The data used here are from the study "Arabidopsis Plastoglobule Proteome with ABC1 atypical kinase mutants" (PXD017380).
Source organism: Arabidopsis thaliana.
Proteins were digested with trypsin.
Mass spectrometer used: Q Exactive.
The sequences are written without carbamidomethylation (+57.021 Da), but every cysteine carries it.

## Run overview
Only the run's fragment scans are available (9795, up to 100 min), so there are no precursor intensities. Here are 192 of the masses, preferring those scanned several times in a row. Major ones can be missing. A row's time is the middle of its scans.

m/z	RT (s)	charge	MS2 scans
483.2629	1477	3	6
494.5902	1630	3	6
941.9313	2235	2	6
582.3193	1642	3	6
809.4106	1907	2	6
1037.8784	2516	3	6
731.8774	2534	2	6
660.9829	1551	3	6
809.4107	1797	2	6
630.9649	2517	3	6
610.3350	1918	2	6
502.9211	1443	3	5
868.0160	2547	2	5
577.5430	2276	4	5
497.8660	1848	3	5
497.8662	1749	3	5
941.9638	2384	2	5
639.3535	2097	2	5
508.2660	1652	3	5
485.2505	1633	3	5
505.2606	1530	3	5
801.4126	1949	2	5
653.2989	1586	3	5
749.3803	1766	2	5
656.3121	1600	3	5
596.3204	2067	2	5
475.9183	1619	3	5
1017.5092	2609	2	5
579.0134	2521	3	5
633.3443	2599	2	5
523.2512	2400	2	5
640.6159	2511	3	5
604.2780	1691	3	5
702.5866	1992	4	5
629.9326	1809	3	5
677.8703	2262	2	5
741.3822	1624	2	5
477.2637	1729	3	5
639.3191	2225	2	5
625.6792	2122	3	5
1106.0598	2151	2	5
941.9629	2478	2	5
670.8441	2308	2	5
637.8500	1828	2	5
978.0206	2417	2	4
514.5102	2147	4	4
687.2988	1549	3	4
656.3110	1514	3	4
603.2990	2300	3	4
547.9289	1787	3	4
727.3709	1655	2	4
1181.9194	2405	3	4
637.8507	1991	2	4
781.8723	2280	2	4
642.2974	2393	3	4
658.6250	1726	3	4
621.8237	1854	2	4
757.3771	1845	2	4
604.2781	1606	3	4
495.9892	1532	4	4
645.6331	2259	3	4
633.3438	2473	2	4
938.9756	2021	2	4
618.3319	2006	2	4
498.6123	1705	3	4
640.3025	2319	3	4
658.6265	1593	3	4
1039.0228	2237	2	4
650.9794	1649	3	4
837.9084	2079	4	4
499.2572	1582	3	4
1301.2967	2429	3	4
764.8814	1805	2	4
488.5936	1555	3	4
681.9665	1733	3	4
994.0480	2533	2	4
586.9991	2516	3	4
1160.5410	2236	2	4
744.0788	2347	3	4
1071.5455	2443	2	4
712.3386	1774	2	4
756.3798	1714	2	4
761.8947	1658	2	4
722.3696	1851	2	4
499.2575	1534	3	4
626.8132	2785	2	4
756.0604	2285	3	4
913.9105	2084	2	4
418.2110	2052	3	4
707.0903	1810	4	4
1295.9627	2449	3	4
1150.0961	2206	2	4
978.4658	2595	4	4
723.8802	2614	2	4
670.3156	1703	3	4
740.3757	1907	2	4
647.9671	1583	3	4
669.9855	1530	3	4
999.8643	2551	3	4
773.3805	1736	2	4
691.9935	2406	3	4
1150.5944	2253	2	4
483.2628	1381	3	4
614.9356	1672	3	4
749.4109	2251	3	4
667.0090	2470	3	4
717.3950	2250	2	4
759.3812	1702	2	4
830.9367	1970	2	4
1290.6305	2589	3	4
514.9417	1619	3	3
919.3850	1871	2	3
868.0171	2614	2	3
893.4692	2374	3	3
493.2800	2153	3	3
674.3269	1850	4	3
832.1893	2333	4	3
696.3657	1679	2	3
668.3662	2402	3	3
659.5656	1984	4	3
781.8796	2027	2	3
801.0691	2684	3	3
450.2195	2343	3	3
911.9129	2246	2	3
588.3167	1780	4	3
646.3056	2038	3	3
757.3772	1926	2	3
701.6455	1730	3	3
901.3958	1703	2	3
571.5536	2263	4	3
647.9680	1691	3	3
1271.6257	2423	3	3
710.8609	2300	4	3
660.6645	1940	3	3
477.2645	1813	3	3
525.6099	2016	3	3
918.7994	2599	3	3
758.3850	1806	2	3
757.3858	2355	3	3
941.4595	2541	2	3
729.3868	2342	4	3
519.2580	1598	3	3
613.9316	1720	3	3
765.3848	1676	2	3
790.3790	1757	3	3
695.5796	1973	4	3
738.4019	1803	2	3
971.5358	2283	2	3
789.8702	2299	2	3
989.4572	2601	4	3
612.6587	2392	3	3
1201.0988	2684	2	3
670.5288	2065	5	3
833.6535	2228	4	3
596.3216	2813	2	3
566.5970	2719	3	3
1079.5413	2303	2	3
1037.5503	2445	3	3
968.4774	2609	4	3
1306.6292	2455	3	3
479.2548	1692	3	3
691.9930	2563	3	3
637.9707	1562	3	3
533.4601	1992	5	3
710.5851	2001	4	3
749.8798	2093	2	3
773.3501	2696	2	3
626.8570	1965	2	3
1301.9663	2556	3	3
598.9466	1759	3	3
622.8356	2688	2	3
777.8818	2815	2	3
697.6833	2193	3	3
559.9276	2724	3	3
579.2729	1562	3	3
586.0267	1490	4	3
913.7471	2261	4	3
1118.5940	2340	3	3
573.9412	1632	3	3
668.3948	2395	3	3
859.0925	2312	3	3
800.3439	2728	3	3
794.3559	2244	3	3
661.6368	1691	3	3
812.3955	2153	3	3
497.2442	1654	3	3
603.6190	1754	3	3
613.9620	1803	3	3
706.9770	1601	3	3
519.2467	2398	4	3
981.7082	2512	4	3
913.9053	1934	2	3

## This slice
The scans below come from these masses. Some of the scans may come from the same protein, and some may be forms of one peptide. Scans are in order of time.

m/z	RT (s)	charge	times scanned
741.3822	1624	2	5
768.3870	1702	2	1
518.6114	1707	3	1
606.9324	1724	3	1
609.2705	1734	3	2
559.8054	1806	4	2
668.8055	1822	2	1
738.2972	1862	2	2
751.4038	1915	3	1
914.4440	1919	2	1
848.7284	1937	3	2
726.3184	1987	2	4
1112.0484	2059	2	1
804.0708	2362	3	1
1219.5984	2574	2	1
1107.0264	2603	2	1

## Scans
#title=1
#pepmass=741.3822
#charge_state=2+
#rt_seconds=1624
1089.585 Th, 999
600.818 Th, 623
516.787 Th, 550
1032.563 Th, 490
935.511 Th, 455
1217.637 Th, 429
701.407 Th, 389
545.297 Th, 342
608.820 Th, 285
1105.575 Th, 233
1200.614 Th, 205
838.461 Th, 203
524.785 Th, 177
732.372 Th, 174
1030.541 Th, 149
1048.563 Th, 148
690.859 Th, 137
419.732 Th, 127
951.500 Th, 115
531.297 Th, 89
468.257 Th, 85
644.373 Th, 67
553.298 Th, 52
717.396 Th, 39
Identified fragments: nothing assigned
Proposed peptide: unidentified

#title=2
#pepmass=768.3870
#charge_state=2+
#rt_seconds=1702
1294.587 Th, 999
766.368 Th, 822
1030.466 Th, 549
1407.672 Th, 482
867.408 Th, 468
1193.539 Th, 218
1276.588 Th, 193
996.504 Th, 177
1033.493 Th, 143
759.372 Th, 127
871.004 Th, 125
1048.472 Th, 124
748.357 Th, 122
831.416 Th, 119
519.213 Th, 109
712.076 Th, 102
Identified fragments:
- 766.37: y6
- 867.41: y7
- 1030.47: y8
- 1193.54: y9
- 1294.59: y10
- 1407.67: y11
- 996.50: b8
- 748.36: y6-H2O
- 1276.59: y10-H2O
- 759.37: parent-H2O++
- 519.21: int. PEYE
Proposed peptide: KLTYYTPEYETK
Confidence in the match: confident

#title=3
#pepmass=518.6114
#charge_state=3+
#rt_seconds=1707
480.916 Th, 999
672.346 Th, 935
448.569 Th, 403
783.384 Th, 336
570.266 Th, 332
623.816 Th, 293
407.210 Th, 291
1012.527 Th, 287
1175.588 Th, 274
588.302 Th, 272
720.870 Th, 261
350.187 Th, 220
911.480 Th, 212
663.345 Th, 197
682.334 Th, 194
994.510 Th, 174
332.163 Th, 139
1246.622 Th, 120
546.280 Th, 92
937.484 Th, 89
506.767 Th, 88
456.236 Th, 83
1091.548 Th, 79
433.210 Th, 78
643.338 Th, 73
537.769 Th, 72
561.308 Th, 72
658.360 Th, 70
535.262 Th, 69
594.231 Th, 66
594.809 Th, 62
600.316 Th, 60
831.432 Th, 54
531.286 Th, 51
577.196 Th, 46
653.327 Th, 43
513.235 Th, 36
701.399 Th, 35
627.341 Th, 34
Identified fragments:
- 350.19: y3
- 407.21: y4
- 535.26: y5
- 682.33: y6
- 783.38: y7
- 911.48: y8
- 456.24: y8++
- 1012.53: y9
- 506.77: y9++
- 1175.59: y10
- 588.30: y10++
- 1246.62: y11
- 623.82: y11++
- 672.35: y12++
- 720.87: y13++
- 480.92: y13+++
- 643.34: b6
- 994.51: y9-H2O
- 663.35: y12-H2O++
- 332.16: int. PAY
- 433.21: int. PAYT
- 561.31: int. PAYTK
- 658.36: int. PPAYTK
Proposed peptide: IPPAYTKTFQGPPH
Confidence in the match: confident

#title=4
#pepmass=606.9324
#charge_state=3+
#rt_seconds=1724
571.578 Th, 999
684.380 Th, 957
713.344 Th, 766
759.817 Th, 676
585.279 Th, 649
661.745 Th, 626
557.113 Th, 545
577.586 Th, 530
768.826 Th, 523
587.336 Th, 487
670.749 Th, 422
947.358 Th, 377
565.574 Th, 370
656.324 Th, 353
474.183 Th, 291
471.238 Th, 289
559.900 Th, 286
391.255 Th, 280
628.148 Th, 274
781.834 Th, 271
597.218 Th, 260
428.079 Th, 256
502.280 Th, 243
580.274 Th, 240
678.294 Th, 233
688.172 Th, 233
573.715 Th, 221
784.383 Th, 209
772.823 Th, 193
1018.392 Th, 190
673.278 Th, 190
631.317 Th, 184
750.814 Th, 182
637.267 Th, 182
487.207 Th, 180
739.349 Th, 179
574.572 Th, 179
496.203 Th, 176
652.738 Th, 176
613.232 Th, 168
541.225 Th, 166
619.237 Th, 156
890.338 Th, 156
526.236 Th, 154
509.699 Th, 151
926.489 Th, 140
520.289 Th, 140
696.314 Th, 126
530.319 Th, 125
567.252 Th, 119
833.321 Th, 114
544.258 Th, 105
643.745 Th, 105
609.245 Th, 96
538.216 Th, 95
Identified fragments:
- 520.29: y4
- 673.28: y5
- 833.32: y6
- 496.20: y8++
- 471.24: b4
- 585.28: b5
- 656.32: b6
- 502.28: y4-H2O
- 573.72: y10-NH3++
- 609.25: y11-NH3++
- 739.35: b7-H2O
Proposed peptide: GHYLNATAGTCEEMIK, carrying an aluminium ion in place of three protons (+23.958 Da) at an undetermined site
Confidence in the match: doubtful
Lower-ranked matches: GHYLNATAGTCEEMLK with an aluminium ion in place of three protons (+23.958 Da) (unlocalised) (doubtful)
These differ only by I and L, which have the same mass.

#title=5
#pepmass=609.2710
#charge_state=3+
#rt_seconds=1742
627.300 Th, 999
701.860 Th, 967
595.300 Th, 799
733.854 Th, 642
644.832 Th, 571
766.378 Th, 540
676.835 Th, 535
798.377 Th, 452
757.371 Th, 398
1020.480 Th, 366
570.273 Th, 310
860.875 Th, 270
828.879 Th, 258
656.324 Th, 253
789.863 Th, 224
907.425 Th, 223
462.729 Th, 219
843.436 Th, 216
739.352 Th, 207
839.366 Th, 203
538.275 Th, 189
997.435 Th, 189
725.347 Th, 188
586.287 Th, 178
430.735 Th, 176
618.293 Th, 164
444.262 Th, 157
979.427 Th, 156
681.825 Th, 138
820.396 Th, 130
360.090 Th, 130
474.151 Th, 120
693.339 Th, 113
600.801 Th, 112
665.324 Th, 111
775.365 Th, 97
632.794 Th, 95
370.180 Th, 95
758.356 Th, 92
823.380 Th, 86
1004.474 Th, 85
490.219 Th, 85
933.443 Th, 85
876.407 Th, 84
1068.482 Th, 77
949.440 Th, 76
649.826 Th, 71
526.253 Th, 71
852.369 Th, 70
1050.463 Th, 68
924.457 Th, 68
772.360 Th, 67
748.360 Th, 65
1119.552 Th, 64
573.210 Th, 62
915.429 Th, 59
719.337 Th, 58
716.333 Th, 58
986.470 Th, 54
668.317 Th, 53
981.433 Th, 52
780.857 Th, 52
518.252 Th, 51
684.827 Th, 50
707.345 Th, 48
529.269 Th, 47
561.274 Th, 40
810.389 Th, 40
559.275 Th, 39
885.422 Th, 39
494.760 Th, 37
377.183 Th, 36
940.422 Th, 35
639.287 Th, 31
Identified fragments:
- 924.46: y6
- 462.73: y6++
- 570.27: y8++
- 627.30: y9++
- 676.84: y10++
- 733.85: y11++
- 798.38: y12++
- 474.15: b4
- 573.21: b5
- 907.43: y6-NH3
- 518.25: y7-NH3++
- 561.27: y8-H2O++
- 618.29: y9-H2O++
- 668.32: y10-NH3++
- 725.35: y11-NH3++
- 789.86: y12-NH3++
Proposed peptide: DDENVNSQPFMRW[Dioxidation]R
Confidence in the match: doubtful
Lower-ranked matches: DDENVNSQPFM[Dioxidation]RWR (doubtful)
The fragments leave the site open.

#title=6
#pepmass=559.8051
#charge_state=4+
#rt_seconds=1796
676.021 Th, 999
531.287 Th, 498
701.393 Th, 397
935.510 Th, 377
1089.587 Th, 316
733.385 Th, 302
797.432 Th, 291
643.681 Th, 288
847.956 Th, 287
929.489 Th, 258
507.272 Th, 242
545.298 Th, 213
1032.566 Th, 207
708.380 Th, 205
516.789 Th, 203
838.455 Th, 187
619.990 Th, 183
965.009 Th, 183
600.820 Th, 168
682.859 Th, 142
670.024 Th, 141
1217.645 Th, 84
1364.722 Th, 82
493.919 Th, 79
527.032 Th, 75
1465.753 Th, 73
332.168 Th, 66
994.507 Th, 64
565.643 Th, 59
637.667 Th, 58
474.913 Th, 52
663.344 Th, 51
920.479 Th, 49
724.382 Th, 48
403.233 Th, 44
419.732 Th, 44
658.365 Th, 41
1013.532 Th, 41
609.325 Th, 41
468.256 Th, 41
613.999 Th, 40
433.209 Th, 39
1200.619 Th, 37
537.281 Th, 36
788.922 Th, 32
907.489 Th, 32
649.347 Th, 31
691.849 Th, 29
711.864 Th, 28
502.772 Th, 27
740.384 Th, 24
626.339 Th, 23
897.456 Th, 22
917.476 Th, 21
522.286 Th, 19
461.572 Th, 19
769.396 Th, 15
Against scan 3, this peptide measures about 682.38 Da heavier. Moved by the same mass: that scan's y3 to 1032.57 (y9 here), y4 to 1089.59 (y10 here), y5 to 1217.65 (y11 here), y6 to 1364.72 (y12 here), y7 to 1465.75 (y13 here).
Identified fragments:
- 403.23: y3
- 531.29: y4
- 701.39: y6
- 838.46: y7
- 419.73: y7++
- 935.51: y8
- 468.26: y8++
- 1032.57: y9
- 516.79: y9++
- 1089.59: y10
- 545.30: y10++
- 1217.65: y11
- 609.33: y11++
- 1364.72: y12
- 682.86: y12++
- 1465.75: y13
- 733.39: y13++
- 797.43: y14++
- 847.96: y15++
- 565.64: y15+++
- 929.49: y16++
- 619.99: y16+++
- 965.01: y17++
- 643.68: y17+++
- 1013.53: y18++
- 676.02: y18+++
- 507.27: y18++++
- 708.38: y19+++
- 917.48: b17++
- 1200.62: y11-NH3
- 600.82: y11-NH3++
- 724.38: y13-H2O++
- 788.92: y14-NH3++
- 920.48: y16-H2O++
- 433.21: int. PAYT
Proposed peptide: IPPAYTKTFQGPPHGIQVER
Confidence in the match: confident

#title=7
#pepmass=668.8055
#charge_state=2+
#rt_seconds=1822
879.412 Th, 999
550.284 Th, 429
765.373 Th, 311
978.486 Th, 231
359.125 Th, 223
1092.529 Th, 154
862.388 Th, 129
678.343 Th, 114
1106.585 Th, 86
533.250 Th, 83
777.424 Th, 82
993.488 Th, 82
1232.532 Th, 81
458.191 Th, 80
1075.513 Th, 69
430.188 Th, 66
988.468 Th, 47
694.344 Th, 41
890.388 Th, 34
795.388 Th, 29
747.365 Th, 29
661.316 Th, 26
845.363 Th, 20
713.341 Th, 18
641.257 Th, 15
Identified fragments:
- 550.28: y4
- 678.34: y5
- 765.37: y6
- 879.41: y7
- 978.49: y8
- 1092.53: y9
- 359.13: b3
- 458.19: b4
- 533.25: y4-NH3
- 661.32: y5-NH3
- 747.37: y6-H2O
- 862.39: y7-NH3
- 1075.51: y9-NH3
- 641.26: b6-H2O
Proposed peptide: DENVNSQPFMR
Confidence in the match: confident

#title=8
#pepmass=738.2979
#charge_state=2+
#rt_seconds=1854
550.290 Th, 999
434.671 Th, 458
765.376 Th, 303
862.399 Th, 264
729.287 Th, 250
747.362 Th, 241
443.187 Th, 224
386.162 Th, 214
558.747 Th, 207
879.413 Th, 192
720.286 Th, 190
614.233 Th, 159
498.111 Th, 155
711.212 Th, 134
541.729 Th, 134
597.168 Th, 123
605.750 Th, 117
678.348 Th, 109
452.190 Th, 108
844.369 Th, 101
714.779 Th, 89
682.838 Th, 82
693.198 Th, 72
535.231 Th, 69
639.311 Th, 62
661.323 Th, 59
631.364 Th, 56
Identified fragments:
- 550.29: y4
- 678.35: y5
- 765.38: y6
- 879.41: y7
- 498.11: b4
- 597.17: b5
- 711.21: b6
- 661.32: y5-NH3
- 747.36: y6-H2O
- 862.40: y7-NH3
- 693.20: b6-H2O
- 729.29: parent-H2O++
Proposed peptide: DDENVNSQPFMR, carrying an aluminium ion in place of three protons (+23.958 Da) at an undetermined site
Confidence in the match: tentative

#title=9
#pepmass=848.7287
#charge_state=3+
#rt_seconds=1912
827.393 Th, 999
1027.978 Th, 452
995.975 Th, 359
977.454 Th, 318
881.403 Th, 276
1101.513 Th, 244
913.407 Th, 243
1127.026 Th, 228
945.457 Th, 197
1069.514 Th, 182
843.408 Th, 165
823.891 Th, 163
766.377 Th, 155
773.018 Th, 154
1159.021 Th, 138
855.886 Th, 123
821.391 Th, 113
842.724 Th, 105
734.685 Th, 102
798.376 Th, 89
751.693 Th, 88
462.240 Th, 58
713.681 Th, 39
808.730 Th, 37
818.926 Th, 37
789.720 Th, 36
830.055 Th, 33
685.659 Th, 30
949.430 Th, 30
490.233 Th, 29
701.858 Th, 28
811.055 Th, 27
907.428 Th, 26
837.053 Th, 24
Identified fragments:
- 827.39: y5
- 798.38: y12++
- 855.89: y13++
- 913.41: y14++
- 977.45: y15++
- 1027.98: y16++
- 1101.51: y17++
- 1159.02: y18++
- 773.02: y18+++
- 490.23: b5
- 949.43: b9
- 907.43: y6-NH3
- 766.38: y12-CH4SO++
- 823.89: y13-CH4SO++
- 881.40: y14-CH4SO++
- 945.46: y15-CH4SO++
- 995.98: y16-CH4SO++
- 1069.51: y17-CH4SO++
- 1127.03: y18-CH4SO++
- 462.24: a5
- 842.72: parent-H2O+++
Proposed peptide: GGLDFTKDDENVNSQPFM[Oxidation]RW[Oxidation]R
Confidence in the match: doubtful
Lower-ranked matches: GGLDFTKDDENVNSQP[Oxidation]FM[Oxidation]RWR (doubtful)
The fragments leave the site open.

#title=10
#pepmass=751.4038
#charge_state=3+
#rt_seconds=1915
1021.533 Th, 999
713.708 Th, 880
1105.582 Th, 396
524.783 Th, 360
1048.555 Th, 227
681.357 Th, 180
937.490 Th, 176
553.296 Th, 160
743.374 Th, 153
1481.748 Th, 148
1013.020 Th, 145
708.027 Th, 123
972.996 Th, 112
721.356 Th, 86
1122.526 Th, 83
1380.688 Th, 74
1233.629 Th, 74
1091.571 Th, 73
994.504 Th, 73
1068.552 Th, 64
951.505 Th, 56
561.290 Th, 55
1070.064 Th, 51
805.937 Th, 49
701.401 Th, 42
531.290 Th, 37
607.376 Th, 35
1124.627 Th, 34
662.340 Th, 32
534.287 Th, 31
Identified fragments:
- 531.29: y4
- 701.40: y6
- 951.51: y8
- 1048.56: y9
- 524.78: y9++
- 1105.58: y10
- 553.30: y10++
- 1233.63: y11
- 1380.69: y12
- 1481.75: y13
- 937.49: y16++
- 973.00: y17++
- 1021.53: y18++
- 681.36: y18+++
- 1070.06: y19++
- 713.71: y19+++
- 1013.02: y18-NH3++
Proposed peptide: IPPAYTKTFQGPPH[Oxidation]GIQVER
Confidence in the match: tentative
Lower-ranked matches: IPPAYTKTFQGPP[Oxidation]HGIQVER (doubtful)
The fragments leave the site open.

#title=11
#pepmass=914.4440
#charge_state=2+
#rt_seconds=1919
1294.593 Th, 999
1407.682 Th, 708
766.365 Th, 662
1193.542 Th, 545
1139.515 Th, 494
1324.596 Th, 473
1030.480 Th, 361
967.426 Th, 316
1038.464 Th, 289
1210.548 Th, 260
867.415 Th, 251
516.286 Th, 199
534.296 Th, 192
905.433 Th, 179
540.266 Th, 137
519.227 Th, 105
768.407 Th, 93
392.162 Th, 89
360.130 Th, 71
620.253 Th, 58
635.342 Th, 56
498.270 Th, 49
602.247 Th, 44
Against scan 2, the neutral mass is about 292.11 Da heavier. Shared peaks include that scan's y6, y7, y8, y9, y10 and y11.
Identified fragments:
- 540.27: y4
- 766.37: y6
- 867.42: y7
- 1030.48: y8
- 1193.54: y9
- 1294.59: y10
- 1407.68: y11
- 534.30: b4
- 635.34: b5
- 516.29: b4-H2O
- 905.43: parent-H2O++
Proposed peptide: EYKLTYYTPEYETK
Confidence in the match: confident

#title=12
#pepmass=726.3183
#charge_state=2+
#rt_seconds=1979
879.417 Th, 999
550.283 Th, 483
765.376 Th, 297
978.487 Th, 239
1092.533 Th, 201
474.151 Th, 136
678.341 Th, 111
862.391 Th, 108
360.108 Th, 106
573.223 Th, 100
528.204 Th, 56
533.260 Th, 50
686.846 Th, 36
Relative to scan 7, the neutral mass is about 115.03 Da heavier. Recurring here: that scan's y4, y5, y6, y7, y8 and y9. Shifted by that mass: that scan's b3 to 474.15 (b4 here), b4 to 573.22 (b5 here).
Identified fragments:
- 550.28: y4
- 678.34: y5
- 765.38: y6
- 879.42: y7
- 978.49: y8
- 1092.53: y9
- 360.11: b3
- 474.15: b4
- 573.22: b5
- 533.26: y4-NH3
- 862.39: y7-NH3
Proposed peptide: DDENVNSQPFMR
Confidence in the match: confident

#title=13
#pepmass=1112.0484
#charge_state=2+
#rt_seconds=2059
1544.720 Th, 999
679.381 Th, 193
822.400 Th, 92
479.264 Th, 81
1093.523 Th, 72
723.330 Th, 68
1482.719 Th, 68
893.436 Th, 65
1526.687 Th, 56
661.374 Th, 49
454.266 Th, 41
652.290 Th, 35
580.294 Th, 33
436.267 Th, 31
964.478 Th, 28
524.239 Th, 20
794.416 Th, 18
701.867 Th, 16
Identified fragments:
- 652.29: y7
- 723.33: y8
- 822.40: y9
- 893.44: y10
- 964.48: y11
- 1544.72: y17
- 679.38: b7
- 661.37: b7-H2O
Proposed peptide: VTPQPGVPPEEAGAAVAAESSTGT
Confidence in the match: tentative

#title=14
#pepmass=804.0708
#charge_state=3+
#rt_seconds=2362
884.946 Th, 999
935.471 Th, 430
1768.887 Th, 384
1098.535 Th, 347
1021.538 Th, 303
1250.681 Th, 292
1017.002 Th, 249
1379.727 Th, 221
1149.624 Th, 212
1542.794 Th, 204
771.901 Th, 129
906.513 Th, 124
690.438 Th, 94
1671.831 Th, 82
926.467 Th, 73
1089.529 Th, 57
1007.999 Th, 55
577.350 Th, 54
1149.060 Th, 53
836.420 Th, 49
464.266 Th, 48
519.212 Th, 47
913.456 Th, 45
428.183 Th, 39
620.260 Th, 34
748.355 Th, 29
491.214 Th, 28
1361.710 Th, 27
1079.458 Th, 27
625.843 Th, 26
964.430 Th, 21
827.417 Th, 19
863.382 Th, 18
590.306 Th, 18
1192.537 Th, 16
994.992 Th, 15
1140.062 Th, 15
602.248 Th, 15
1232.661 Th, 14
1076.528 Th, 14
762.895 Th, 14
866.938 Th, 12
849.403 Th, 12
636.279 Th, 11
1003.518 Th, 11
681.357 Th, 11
Identified fragments:
- 464.27: y4
- 577.35: y5
- 690.44: y6
- 906.51: y8
- 1021.54: y9
- 1149.62: y10
- 1250.68: y11
- 625.84: y11++
- 1379.73: y12
- 1542.79: y13
- 771.90: y13++
- 1671.83: y14
- 836.42: y14++
- 1768.89: y15
- 884.95: y15++
- 935.47: y16++
- 1017.00: y17++
- 1098.54: y18++
- 1149.06: y19++
- 1232.66: y11-H2O
- 1361.71: y12-H2O
- 681.36: y12-H2O++
- 762.90: y13-H2O++
- 827.42: y14-H2O++
- 926.47: y16-H2O++
- 1008.00: y17-H2O++
- 1089.53: y18-H2O++
- 1140.06: y19-H2O++
- 428.18: int. TYY
- 491.21: int. YTPE
- 519.21: int. PEYE
- 620.26: int. PEYET
- 748.36: int. PEYETK
Proposed peptide: LTYYTPEYETKDTDILAAFR
Confidence in the match: confident

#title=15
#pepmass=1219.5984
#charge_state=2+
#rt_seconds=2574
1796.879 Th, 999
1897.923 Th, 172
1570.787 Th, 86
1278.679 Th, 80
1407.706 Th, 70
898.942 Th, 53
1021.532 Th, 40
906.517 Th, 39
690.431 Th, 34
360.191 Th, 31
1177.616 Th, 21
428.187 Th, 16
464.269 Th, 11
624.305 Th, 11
Compared with scan 14, the neutral mass is about 27.99 Da heavier. Shared peaks include that scan's y4, y6, y8 and y9. Shifted by that mass: that scan's y10 to 1177.62, y11 to 1278.68, y12 to 1407.71, y13 to 1570.79, y15 to 1796.88.
Identified fragments:
- 464.27: y4
- 690.43: y6
- 906.52: y8
- 1021.53: y9
- 1177.62: y10
- 1278.68: y11
- 1407.71: y12
- 1570.79: y13
- 1796.88: y15
- 898.94: y15++
- 1897.92: y16
- 360.19: b3-H2O
- 624.31: b5-H2O
Proposed peptide: LTYYTPEYETK[Formyl]DTDILAAFR
Confidence in the match: fairly confident

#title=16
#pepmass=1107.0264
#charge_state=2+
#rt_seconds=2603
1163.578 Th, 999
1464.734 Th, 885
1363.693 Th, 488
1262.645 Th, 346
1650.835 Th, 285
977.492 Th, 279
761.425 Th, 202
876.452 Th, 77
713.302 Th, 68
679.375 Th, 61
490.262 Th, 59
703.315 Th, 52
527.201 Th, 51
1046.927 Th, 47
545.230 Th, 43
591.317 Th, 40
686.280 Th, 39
Identified fragments:
- 490.26: y4
- 591.32: y5
- 761.43: y7
- 876.45: y8
- 977.49: y9
- 1163.58: y10
- 1262.65: y11
- 1363.69: y12
- 1464.73: y13
- 1650.84: y14
- 545.23: b6-H2O
Proposed peptide: ESSTGTWTTVWTDGLTSLDR
Confidence in the match: confident

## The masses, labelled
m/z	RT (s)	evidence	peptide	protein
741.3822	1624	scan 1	not assigned	-
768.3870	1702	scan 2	KLTYYTPEYETK	rbcL
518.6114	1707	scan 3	IPPAYTKTFQGPPH	rbcL
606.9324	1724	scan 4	GHYLNATAGTCEEMIK + an aluminium ion in place of three protons (+23.958 Da) (site open) (only a guess)	rbcL (or a close relative), if the peptide is right
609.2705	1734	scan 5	DDENVNSQPFMRW[Dioxidation]R (only a guess)	rbcL (or a close relative), if the peptide is right
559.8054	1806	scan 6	IPPAYTKTFQGPPHGIQVER	rbcL
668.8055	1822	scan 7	DENVNSQPFMR	rbcL (or a close relative)
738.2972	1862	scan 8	DDENVNSQPFMR, carrying an aluminium ion in place of three protons (+23.958 Da) at an undetermined site (only a guess)	rbcL (or a close relative), if the peptide is right
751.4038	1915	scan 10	IPPAYTKTFQGPPH[Oxidation]GIQVER (only a guess)	rbcL, if the peptide is right
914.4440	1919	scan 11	EYKLTYYTPEYETK	rbcL
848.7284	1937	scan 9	GGLDFTKDDENVNSQPFM[Oxidation]RW[Oxidation]R (only a guess)	rbcL, if the peptide is right
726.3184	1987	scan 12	DDENVNSQPFMR	rbcL (or a close relative)
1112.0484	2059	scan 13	VTPQPGVPPEEAGAAVAAESSTGT (uncertain)	rbcL, if the peptide is right
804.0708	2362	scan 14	LTYYTPEYETKDTDILAAFR	rbcL
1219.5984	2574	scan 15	LTYYTPEYETK[Formyl]DTDILAAFR	rbcL
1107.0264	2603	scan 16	ESSTGTWTTVWTDGLTSLDR	rbcL

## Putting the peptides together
- Scans 2, 3, 6, 7, 11, 12, 14, 15 and 16: 8 peptides of Ribulose bisphosphate carboxylase large chain (rbcL, O03042). These scans cover residues 19-41, 60-79, 140-159 and 202-213 of its 479 residues. 2 of the peptides could also come from a close relative. Scans 4, 5, 8, 9, 10 and 13 may belong here too.